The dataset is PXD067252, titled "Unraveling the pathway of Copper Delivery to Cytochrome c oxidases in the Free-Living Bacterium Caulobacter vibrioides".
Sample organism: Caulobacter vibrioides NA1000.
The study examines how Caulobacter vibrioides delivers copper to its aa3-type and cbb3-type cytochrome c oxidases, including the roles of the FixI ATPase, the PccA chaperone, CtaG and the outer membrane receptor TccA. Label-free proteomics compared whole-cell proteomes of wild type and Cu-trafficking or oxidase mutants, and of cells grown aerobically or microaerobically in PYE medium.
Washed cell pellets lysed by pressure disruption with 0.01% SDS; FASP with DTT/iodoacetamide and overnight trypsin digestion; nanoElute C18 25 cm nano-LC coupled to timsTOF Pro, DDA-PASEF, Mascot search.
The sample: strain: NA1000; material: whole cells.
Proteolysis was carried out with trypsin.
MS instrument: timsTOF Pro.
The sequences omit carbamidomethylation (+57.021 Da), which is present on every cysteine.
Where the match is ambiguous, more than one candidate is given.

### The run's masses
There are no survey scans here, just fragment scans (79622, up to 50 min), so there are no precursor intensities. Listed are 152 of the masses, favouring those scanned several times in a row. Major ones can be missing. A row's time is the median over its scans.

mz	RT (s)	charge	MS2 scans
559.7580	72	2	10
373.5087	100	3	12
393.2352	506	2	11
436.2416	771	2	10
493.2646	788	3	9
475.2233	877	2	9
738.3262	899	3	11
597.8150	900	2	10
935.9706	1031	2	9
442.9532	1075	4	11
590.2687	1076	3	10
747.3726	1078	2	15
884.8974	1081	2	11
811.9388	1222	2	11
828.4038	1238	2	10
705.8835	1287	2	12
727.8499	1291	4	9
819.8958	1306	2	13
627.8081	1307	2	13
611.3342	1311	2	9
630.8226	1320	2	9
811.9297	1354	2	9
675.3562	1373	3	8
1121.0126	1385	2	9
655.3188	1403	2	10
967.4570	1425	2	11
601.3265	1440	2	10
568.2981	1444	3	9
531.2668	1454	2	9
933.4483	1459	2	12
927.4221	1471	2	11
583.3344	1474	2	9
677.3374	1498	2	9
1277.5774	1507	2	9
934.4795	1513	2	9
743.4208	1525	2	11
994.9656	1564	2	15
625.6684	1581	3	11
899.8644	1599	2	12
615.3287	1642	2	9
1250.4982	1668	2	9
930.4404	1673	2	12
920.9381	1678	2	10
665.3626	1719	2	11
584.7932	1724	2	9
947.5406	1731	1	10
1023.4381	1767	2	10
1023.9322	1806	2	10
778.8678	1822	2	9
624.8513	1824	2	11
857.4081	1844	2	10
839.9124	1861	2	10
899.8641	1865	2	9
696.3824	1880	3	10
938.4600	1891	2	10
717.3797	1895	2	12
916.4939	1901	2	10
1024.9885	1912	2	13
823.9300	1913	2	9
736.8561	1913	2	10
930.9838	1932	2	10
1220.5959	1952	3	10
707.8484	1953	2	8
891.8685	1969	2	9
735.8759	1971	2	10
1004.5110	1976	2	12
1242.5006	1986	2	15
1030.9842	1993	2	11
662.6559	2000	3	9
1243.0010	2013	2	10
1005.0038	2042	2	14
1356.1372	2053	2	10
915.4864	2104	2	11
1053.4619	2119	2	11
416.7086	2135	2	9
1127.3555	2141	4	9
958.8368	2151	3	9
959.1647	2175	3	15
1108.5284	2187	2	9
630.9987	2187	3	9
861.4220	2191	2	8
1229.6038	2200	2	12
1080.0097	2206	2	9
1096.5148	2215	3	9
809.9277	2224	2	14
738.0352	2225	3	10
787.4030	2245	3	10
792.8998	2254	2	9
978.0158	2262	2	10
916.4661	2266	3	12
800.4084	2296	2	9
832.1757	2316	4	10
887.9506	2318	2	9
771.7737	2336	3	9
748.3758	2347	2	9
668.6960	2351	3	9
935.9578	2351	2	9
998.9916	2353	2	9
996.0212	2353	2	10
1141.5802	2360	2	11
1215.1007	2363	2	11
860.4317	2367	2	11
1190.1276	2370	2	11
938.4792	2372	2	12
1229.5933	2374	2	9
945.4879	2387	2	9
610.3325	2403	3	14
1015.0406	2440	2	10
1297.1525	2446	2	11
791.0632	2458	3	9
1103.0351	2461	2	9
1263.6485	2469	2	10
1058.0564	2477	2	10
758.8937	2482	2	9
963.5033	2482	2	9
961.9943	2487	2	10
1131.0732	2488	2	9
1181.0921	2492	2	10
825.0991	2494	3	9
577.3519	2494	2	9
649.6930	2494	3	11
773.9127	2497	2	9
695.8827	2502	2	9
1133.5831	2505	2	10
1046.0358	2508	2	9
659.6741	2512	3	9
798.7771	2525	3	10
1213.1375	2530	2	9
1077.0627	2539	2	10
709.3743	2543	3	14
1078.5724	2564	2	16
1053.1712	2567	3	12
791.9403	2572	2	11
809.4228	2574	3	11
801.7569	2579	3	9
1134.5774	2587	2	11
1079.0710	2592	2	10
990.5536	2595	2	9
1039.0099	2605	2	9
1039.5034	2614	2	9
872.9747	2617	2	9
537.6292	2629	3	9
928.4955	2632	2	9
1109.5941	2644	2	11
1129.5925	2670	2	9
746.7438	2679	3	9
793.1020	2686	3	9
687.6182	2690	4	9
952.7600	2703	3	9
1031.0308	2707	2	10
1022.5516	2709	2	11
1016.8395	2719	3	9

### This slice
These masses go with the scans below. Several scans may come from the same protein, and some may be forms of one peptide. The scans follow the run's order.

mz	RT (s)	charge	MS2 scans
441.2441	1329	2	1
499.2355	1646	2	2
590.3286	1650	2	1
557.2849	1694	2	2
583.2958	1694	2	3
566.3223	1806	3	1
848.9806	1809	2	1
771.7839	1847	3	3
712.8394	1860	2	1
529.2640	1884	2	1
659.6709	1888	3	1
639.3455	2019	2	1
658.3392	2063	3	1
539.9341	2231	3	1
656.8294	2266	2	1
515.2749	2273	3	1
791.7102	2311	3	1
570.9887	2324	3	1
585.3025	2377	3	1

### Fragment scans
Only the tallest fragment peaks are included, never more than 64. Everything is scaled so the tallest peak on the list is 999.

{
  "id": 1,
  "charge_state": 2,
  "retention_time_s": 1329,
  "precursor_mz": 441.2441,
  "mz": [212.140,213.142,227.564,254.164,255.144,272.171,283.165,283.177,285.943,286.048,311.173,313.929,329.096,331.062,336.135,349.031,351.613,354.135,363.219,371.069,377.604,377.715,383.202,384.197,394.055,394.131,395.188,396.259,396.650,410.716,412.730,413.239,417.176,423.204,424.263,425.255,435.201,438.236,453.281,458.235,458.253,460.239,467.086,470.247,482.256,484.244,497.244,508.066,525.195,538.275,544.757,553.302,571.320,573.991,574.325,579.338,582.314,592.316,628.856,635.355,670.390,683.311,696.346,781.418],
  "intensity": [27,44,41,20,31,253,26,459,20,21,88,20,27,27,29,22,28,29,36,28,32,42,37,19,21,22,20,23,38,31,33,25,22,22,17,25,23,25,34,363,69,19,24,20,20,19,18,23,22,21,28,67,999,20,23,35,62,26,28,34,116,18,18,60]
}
Suggested sequence: not identified

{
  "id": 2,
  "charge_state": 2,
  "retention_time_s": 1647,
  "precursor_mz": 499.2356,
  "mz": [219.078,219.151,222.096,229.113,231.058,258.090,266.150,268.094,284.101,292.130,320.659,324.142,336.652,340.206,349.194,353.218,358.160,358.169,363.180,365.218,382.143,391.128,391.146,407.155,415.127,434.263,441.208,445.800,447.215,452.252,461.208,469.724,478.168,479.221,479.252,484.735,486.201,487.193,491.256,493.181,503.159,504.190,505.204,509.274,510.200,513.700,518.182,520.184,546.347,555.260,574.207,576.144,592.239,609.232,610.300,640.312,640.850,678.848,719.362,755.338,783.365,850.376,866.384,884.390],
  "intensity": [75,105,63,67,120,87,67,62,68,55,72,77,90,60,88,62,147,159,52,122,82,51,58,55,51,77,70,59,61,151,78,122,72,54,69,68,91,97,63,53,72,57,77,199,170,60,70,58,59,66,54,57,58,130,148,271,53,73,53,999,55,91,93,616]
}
Suggested sequence: LEDMGSFAK
Certainty: 99%
Ion assignments: [(365.218, "y3"), (452.252, "y4"), (509.274, "y5"), (640.312, "y6"), (320.659, "y6^2+"), (755.338, "y7"), (884.390, "y8"), (358.160, "b3"), (491.256, "y5-18"), (292.130, "internal GSF"), (391.128, "internal DMGS")]

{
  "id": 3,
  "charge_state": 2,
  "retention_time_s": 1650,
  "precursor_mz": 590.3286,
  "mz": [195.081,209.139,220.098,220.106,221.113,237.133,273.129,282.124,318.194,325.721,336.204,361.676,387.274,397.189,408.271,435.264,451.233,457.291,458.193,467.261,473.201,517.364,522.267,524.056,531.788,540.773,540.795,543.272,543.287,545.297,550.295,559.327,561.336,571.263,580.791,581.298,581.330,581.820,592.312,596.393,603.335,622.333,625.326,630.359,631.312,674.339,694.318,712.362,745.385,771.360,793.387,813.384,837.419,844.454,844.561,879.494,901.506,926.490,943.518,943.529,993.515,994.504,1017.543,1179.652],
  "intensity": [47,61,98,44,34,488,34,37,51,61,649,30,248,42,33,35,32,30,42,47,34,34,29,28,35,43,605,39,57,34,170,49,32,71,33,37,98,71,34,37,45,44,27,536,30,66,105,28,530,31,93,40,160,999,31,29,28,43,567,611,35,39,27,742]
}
Suggested sequence: VHVVDAGDIVR
Certainty: 99%
Ion assignments: [(387.274, "y3"), (559.327, "y5"), (630.359, "y6"), (745.385, "y7"), (844.454, "y8"), (943.518, "y9"), (540.795, "y10^2+"), (237.133, "b2"), (336.204, "b3"), (435.264, "b4"), (550.295, "b5"), (793.387, "b8"), (397.189, "b8^2+"), (926.490, "y9-17"), (531.788, "y10-18^2+"), (318.194, "b3-18"), (603.335, "b6-18"), (209.139, "a2"), (581.330, "p-18^2+"), (581.820, "p-17^2+"), (1179.652, "p"), (451.233, "internal HVVD")]

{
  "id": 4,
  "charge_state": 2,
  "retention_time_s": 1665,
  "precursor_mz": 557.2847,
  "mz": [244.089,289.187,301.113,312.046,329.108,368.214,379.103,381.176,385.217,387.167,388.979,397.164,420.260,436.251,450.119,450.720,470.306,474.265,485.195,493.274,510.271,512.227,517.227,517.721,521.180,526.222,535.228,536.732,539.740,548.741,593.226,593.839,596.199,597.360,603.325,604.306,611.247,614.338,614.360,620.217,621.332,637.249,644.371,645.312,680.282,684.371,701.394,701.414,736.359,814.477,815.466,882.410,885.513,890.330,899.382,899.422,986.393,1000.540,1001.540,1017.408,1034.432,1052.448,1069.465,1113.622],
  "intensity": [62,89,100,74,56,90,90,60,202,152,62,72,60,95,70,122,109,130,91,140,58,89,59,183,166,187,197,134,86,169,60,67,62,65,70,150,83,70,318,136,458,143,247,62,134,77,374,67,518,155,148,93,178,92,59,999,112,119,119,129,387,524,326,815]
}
Suggested sequence: TLYDQGFAAK
Certainty: 99%
Ion assignments: [(289.187, "y3"), (436.251, "y4"), (493.274, "y5"), (621.332, "y6"), (736.359, "y7"), (899.422, "y8"), (604.306, "y6-17"), (301.113, "internal DQG")]
Likely interfering peptide: INAISPVAATR, 2+, precursor 556.83. Ions: y6 614.360, y7 701.394, y8 814.477, y9 885.513

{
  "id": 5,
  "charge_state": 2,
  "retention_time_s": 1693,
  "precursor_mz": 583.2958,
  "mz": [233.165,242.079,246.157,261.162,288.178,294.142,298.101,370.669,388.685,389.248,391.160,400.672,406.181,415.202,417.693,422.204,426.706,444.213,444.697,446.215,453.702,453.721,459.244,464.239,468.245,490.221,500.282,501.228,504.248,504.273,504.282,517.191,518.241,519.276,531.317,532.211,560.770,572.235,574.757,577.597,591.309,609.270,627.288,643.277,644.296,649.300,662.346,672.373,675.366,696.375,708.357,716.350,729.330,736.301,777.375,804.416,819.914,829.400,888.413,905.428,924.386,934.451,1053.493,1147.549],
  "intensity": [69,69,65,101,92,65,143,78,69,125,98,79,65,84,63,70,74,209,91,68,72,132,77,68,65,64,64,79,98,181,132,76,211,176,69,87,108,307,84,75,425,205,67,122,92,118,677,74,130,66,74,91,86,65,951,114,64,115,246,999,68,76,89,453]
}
Suggested sequence: IFQDASDTLR
Certainty: 99%
Ion assignments: [(389.248, "y3"), (504.282, "y4"), (591.309, "y5"), (662.346, "y6"), (777.375, "y7"), (905.428, "y8"), (261.162, "b2"), (504.248, "b4"), (888.413, "y8-17"), (444.213, "y8-18^2+"), (518.241, "y9-17^2+"), (644.296, "b6-18"), (233.165, "a2"), (391.160, "internal FQD")]

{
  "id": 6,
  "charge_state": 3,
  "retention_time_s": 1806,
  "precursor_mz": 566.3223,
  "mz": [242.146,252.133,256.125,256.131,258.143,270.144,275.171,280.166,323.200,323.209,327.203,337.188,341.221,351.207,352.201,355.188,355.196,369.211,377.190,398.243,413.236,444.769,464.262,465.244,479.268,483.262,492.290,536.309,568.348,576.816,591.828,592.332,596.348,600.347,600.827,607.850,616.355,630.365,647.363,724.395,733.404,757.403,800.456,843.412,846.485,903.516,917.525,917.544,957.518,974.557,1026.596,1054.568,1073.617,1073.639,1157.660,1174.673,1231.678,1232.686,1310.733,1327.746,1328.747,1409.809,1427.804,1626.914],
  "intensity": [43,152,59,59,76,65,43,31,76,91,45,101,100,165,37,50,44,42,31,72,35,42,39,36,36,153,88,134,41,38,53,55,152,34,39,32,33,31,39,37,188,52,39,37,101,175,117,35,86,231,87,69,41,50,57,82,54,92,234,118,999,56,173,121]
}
Suggested sequence: APTVPGTVAGLHLAHQK
Certainty: 99%
Ion assignments: [(275.171, "y2"), (483.262, "y4"), (596.348, "y5"), (733.404, "y6"), (846.485, "y7"), (903.516, "y8"), (974.557, "y9"), (1073.617, "y10"), (1174.673, "y11"), (1231.678, "y12"), (616.355, "y12^2+"), (1328.747, "y13"), (1427.804, "y14"), (270.144, "b3"), (369.211, "b4"), (607.850, "b13^2+"), (258.143, "y2-17"), (957.518, "y9-17"), (479.268, "y9-17^2+"), (1157.660, "y11-17"), (1310.733, "y13-18"), (1409.809, "y14-18"), (252.133, "b3-18"), (351.207, "b4-18"), (242.146, "a3"), (355.196, "internal TVPG")]

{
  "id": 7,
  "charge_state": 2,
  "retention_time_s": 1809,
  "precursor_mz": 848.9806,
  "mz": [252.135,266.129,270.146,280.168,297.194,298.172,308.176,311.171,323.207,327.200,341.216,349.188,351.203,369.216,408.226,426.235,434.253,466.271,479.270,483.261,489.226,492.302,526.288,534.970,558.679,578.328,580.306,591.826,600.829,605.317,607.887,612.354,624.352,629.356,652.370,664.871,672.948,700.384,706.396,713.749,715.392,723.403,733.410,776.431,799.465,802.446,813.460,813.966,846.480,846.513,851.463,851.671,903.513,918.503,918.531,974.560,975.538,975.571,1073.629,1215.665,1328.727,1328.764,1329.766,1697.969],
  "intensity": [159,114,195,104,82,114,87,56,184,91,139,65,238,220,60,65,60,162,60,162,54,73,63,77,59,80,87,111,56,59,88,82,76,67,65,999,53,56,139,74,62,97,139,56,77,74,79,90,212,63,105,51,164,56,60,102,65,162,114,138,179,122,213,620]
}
The same neutral mass as scan 6, in a different charge state and at about the same time. Recurring here: that scan's b4, y4, y6, y7, y8, y9, y10 and y13.
Suggested sequence: APTVPGTVAGLHLAHQK
Certainty: 99%
Ion assignments: [(483.261, "y4"), (733.410, "y6"), (846.480, "y7"), (903.513, "y8"), (974.560, "y9"), (1073.629, "y10"), (1328.727, "y13"), (664.871, "y13^2+"), (813.460, "y16^2+"), (270.146, "b3"), (369.216, "b4"), (466.271, "b5"), (723.403, "b8"), (851.463, "b10"), (479.270, "y9-17^2+"), (252.135, "b3-18"), (351.203, "b4-18"), (776.431, "b9-18"), (341.216, "a4"), (426.235, "internal PGTVA"), (813.966, "y16^2+ M+1")]

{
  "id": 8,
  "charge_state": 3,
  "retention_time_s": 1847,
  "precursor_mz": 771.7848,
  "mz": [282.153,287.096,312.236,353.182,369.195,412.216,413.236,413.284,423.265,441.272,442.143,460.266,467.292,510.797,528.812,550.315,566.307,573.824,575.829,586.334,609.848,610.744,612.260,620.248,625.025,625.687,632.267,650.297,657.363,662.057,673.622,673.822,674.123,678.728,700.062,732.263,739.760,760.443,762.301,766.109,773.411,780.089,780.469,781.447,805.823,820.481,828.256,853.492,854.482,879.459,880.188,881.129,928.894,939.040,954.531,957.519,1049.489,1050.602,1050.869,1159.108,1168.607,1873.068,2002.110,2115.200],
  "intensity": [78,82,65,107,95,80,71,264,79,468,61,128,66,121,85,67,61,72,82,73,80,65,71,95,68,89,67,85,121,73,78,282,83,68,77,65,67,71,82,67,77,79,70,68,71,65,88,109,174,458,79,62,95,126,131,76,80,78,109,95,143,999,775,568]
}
Suggested sequence: VVLEPAAVKPGAQVTPVAAKPDR
Certainty: 90%
Ion assignments: [(586.334, "y5"), (657.363, "y6"), (853.492, "y8"), (954.531, "y9"), (1873.068, "y19"), (2002.110, "y20"), (2115.200, "y21"), (441.272, "b4"), (423.265, "b4-18"), (820.481, "b17-17^2+"), (766.109, "p-17^3+")]

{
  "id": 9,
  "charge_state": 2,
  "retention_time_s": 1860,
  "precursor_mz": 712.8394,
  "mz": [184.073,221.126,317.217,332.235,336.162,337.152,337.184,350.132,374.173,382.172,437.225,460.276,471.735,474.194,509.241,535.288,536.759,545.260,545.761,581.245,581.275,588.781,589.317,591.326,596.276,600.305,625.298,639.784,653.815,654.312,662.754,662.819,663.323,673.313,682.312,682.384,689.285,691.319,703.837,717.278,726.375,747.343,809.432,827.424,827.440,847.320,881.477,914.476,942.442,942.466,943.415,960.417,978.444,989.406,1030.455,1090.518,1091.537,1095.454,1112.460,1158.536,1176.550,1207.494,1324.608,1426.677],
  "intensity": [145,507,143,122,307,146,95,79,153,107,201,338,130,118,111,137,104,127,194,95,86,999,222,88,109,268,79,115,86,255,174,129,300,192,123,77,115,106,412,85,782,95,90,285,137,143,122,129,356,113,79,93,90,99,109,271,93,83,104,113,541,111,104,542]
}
Suggested sequence: TFSFDTHEELAK
Certainty: 99%
Ion assignments: [(460.276, "y4"), (589.317, "y5"), (726.375, "y6"), (827.424, "y7"), (942.442, "y8"), (545.260, "y9^2+"), (1176.550, "y10"), (588.781, "y10^2+"), (639.784, "b11^2+"), (1158.536, "y10-18"), (474.194, "b8-18^2+"), (221.126, "a2"), (703.837, "p-18^2+"), (350.132, "internal SFD"), (382.172, "internal FSF")]

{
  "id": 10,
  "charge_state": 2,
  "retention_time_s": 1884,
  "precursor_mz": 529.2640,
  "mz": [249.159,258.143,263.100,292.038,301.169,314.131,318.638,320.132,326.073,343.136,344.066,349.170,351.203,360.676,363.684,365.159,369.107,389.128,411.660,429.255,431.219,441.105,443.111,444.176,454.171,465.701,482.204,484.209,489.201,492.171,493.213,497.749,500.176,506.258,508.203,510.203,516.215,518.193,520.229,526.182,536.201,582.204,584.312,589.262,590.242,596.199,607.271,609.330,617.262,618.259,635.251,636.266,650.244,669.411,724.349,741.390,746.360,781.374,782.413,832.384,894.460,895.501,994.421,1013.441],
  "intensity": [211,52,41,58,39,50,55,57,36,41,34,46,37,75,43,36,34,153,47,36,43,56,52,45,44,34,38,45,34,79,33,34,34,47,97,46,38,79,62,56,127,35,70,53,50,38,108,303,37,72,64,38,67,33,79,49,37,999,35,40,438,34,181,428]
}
Suggested sequence: YLGDTDFVK
Certainty: 99%
Ion assignments: [(609.330, "y5"), (724.349, "y6"), (781.374, "y7"), (894.460, "y8"), (249.159, "a2"), (389.128, "internal GDTD")]

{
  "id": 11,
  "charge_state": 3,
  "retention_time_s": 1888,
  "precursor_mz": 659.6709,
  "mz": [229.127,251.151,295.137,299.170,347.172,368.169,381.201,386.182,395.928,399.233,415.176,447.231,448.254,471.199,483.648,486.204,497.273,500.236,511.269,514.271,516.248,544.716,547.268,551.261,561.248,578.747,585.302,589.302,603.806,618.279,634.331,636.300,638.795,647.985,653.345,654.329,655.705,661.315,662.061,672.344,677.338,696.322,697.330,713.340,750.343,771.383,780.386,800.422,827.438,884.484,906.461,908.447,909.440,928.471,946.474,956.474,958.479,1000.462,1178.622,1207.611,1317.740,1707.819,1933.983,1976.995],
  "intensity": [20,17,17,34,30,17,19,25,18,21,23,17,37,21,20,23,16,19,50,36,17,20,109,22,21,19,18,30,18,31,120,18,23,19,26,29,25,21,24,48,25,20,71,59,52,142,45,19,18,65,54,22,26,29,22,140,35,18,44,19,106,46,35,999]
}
Suggested sequence: LREDAELEHIHWATTR
Certainty: 99%
Ion assignments: [(448.254, "y4"), (634.331, "y5"), (771.383, "y6"), (884.484, "y7"), (511.269, "y8^2+"), (1707.819, "y14"), (399.233, "b3"), (514.271, "b4"), (585.302, "b5"), (827.438, "b7"), (956.474, "b8"), (547.268, "b9^2+"), (603.806, "b10^2+"), (672.344, "b11^2+"), (696.322, "b6-18"), (697.330, "b6-17"), (1976.995, "p")]

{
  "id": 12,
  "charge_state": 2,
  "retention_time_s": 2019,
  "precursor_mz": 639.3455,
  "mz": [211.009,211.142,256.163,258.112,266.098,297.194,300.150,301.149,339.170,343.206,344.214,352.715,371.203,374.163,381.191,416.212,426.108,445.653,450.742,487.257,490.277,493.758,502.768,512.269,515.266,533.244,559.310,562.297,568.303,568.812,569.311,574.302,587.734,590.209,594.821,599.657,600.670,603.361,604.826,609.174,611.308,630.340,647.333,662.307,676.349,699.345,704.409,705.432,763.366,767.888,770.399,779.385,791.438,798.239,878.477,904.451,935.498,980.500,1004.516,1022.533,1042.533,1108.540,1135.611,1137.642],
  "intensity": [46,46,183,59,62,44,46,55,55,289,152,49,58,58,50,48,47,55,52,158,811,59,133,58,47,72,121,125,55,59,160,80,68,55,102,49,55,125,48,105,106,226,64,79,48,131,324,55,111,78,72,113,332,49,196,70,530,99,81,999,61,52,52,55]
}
Suggested sequence: AALSGSSTIFPAR
Certainty: 99%
Ion assignments: [(343.206, "y3"), (490.277, "y4"), (603.361, "y5"), (704.409, "y6"), (352.715, "y6^2+"), (791.438, "y7"), (878.477, "y8"), (1022.533, "y10"), (1135.611, "y11"), (568.303, "y11^2+"), (256.163, "b3"), (487.257, "b6"), (935.498, "b10"), (1004.516, "y10-18"), (502.768, "y10-18^2+"), (559.310, "y11-18^2+"), (594.821, "y12-18^2+"), (770.399, "b9-18"), (630.340, "p-18^2+")]

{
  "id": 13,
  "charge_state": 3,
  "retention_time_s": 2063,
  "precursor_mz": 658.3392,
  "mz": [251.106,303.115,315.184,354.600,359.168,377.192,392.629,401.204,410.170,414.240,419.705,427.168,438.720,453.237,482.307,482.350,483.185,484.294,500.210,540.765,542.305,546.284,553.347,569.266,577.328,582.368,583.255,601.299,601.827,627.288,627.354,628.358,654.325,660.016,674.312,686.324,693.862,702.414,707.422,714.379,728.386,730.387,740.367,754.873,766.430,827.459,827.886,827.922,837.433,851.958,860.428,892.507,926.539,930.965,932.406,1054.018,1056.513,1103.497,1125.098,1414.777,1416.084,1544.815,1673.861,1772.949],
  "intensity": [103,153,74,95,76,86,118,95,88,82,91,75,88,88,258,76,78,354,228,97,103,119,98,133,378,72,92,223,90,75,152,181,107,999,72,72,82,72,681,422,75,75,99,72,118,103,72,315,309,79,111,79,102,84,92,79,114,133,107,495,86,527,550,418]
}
Suggested sequence: AEVEEVYADALRPGQVAR
Certainty: 90%
Ion assignments: [(627.354, "y6"), (484.294, "y9^2+"), (577.328, "y11^2+"), (1544.815, "y14"), (1673.861, "y15"), (837.433, "y15^2+"), (1772.949, "y16"), (766.430, "y7-17")]
Likely interfering peptide: DYFGQPGAPPLR, 2+, precursor 659.33. Ions: y4 482.307, b4 483.185, y5 553.347, y7 707.422

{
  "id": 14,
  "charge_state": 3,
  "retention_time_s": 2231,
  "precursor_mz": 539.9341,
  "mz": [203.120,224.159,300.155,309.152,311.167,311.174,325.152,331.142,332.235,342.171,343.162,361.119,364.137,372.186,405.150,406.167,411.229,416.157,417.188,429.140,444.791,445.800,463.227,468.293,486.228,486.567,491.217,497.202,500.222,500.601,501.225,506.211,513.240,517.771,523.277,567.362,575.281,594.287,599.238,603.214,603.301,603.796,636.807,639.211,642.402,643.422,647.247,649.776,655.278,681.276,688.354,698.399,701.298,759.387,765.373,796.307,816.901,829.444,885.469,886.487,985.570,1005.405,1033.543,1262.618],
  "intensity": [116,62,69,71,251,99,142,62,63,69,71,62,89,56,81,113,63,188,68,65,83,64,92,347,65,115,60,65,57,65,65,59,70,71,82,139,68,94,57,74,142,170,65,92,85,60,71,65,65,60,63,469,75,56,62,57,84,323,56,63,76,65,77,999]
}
Suggested sequence: AGNIGGDGFMMVHLAK
Certainty: 99%
Ion assignments: [(468.293, "y4"), (567.362, "y5"), (698.399, "y6"), (829.444, "y7"), (1033.543, "y9"), (603.301, "y11^2+"), (1262.618, "y12"), (688.354, "y13^2+"), (594.287, "y11-18^2+"), (765.373, "y15-17^2+"), (343.162, "internal IGGD")]

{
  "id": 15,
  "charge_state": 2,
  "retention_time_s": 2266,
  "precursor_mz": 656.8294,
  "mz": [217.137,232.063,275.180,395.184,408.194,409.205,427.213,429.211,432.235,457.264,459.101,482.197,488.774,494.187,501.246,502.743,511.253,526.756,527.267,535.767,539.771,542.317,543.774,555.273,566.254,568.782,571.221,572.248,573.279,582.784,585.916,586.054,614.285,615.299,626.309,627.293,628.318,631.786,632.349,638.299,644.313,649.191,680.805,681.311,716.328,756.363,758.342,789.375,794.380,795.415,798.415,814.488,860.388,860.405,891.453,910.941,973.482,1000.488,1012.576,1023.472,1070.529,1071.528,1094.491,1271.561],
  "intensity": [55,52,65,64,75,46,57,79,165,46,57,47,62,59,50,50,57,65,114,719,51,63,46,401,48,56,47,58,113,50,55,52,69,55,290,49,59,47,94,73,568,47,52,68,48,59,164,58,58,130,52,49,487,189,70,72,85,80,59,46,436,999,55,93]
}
Suggested sequence: LEPLTDPDAWR
Certainty: 99%
Ion assignments: [(432.235, "y3"), (644.313, "y5"), (860.388, "y7"), (973.482, "y8"), (1070.529, "y9"), (535.767, "y9^2+"), (626.309, "y5-18"), (627.293, "y5-17"), (526.756, "y9-18^2+")]

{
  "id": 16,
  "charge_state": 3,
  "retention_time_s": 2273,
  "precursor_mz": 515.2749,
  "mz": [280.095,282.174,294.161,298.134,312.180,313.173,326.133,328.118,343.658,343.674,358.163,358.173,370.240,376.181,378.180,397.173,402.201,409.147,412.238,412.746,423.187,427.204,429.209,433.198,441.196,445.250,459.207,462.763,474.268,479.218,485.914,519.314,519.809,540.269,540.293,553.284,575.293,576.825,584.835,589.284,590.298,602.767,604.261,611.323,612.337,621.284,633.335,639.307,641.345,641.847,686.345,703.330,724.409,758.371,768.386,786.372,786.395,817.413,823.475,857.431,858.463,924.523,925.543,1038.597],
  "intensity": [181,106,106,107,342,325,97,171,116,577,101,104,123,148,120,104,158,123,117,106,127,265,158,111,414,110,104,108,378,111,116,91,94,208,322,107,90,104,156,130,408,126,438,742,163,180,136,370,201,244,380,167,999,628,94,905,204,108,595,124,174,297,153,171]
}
Suggested sequence: VYDELTVLAIDHR
Certainty: 99%
Ion assignments: [(312.180, "y2"), (427.204, "y3"), (540.293, "y4"), (611.323, "y5"), (724.409, "y6"), (823.475, "y7"), (412.238, "y7^2+"), (924.523, "y8"), (462.763, "y8^2+"), (519.314, "y9^2+"), (641.345, "y11^2+"), (703.330, "b6-18"), (358.163, "internal DEL"), (459.207, "internal DELT"), (641.847, "y11^2+ M+1")]

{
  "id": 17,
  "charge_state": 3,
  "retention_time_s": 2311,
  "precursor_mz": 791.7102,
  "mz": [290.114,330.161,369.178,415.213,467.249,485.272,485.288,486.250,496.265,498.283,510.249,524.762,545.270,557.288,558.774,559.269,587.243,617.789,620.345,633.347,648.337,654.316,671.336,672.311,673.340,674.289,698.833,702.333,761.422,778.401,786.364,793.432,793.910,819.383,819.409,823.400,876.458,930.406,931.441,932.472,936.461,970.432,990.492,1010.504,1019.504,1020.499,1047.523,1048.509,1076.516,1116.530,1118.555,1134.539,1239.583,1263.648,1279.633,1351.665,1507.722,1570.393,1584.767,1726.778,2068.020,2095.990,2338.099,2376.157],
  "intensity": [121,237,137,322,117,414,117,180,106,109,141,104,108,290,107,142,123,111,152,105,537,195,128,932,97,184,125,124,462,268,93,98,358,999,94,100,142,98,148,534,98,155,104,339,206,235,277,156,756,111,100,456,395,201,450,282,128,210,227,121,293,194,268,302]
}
Suggested sequence: KGDALYLNDGSYGSLFDAAHMK
Certainty: 99%
Ion assignments: [(415.213, "y3"), (486.250, "y4"), (557.288, "y5"), (672.311, "y6"), (819.383, "y7"), (932.472, "y8"), (1019.504, "y9"), (510.249, "y9^2+"), (1076.516, "y10"), (1239.583, "y11"), (485.272, "b5"), (648.337, "b6"), (761.422, "b7"), (990.492, "b9"), (1047.523, "b10"), (1134.539, "b11"), (2095.990, "b20"), (1048.509, "b20^2+"), (654.316, "y6-18"), (1116.530, "b11-18"), (558.774, "b11-18^2+"), (559.269, "b11-17^2+"), (620.345, "a6"), (1020.499, "y9 M+1")]

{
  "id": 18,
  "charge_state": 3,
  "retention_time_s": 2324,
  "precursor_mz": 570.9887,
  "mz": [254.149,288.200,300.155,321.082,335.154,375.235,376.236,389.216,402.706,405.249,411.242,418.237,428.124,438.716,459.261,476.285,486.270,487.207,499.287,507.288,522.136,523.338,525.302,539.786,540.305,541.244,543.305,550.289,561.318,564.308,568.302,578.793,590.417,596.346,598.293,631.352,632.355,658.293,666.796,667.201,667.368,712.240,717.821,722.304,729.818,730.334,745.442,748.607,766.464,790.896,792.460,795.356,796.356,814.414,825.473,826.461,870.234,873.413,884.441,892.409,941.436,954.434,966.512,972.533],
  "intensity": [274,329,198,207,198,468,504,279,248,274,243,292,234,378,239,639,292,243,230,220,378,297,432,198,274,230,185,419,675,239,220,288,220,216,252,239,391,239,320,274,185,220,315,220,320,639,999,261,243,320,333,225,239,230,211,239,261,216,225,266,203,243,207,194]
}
Suggested sequence: AGEILKQPELAWSLR
Certainty: 99%
Ion assignments: [(288.200, "y2"), (375.235, "y3"), (561.318, "y4"), (632.355, "y5"), (745.442, "y6"), (486.270, "y8^2+"), (550.289, "y9^2+"), (966.512, "b9"), (540.305, "b10^2+"), (543.305, "y4-18"), (300.155, "internal GEI")]

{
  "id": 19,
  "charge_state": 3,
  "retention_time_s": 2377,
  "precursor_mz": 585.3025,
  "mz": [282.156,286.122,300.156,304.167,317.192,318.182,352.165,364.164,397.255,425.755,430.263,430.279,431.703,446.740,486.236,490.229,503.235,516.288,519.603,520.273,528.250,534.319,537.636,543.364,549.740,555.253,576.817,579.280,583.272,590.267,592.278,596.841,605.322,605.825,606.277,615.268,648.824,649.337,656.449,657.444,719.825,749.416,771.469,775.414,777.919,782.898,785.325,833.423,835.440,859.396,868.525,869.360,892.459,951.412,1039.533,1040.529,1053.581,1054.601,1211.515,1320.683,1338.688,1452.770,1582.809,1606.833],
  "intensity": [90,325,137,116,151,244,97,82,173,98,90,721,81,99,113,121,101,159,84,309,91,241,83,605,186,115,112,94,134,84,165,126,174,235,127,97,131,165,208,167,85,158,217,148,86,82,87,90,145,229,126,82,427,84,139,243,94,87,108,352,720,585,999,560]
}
Suggested sequence: FGVEMHNAPDLLLAAR
Certainty: 90%
Ion assignments: [(317.192, "y3"), (430.279, "y4"), (543.364, "y5"), (656.449, "y6"), (771.469, "y7"), (868.525, "y8"), (775.414, "y14^2+"), (1606.833, "y15"), (304.167, "b3"), (549.740, "b10^2+"), (606.277, "b11^2+"), (869.360, "b8-17")]
Likely interfering peptide: ATMIEGLFGSVDHHLK, 3+, precursor 585.63. Ions: y3 397.255, y4 534.319, y7 835.440, y9 1039.533, y12 1338.688, y14 1582.809

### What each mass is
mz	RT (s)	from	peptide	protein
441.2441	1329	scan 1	unassigned	-
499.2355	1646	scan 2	LEDMGSFAK	iolC
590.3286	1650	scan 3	VHVVDAGDIVR	RND family efflux transporter, MFP subunit (A0A0H3C6V7)
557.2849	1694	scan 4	TLYDQGFAAK	RND family efflux transporter, MFP subunit (A0A0H3C6V7)
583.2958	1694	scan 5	IFQDASDTLR	Glutathione hydrolase proenzyme (A0A0H3C5B7)
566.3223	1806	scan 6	APTVPGTVAGLHLAHQK	Glutathione hydrolase proenzyme (A0A0H3C5B7)
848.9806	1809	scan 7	APTVPGTVAGLHLAHQK	Glutathione hydrolase proenzyme (A0A0H3C5B7)
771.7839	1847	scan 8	VVLEPAAVKPGAQVTPVAAKPDR	RND family efflux transporter, MFP subunit (A0A0H3C6V7)
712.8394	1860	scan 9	TFSFDTHEELAK	ornithine decarboxylase (A0A0H3C6N1)
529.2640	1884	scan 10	YLGDTDFVK	Glutathione hydrolase proenzyme (A0A0H3C5B7)
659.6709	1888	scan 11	LREDAELEHIHWATTR	iolC
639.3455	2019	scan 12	AALSGSSTIFPAR	RND family efflux transporter, MFP subunit (A0A0H3C6V7)
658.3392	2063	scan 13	AEVEEVYADALRPGQVAR	RND family efflux transporter, MFP subunit (A0A0H3C6V7)
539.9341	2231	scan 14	AGNIGGDGFMMVHLAK	Glutathione hydrolase proenzyme (A0A0H3C5B7)
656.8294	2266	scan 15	LEPLTDPDAWR	iolC
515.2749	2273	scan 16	VYDELTVLAIDHR	iolC
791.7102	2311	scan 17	KGDALYLNDGSYGSLFDAAHMK	ornithine decarboxylase (A0A0H3C6N1)
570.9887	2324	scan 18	AGEILKQPELAWSLR	Glutathione hydrolase proenzyme (A0A0H3C5B7)
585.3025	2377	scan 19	FGVEMHNAPDLLLAAR	ornithine decarboxylase (A0A0H3C6N1)

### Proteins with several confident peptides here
- Scans 2, 11, 15 and 16: 4 peptides of 5-dehydro-2-deoxygluconokinase IolC (iolC, A0A0H3C6B4). These scans cover residues 29-37, 341-356, 359-371 and 538-548 of its 642 residues.
- Scans 3, 4, 8, 12 and 13: 5 peptides of RND family efflux transporter, MFP subunit (CCNA_00979, A0A0H3C6V7). These scans cover residues 125-134, 208-238, 300-310 and 336-358 of its 358 residues.
- Scans 5, 6, 7, 10, 14 and 18: 5 peptides of Glutathione hydrolase proenzyme (CCNA_01035, A0A0H3C5B7). These scans cover residues 141-156, 196-212, 270-284, 392-400 and 566-575 of its 630 residues.
- Scans 9, 17 and 19: 3 peptides of ornithine decarboxylase (CCNA_00365, A0A0H3C6N1). These scans cover residues 110-121, 153-168 and 275-296 of its 419 residues.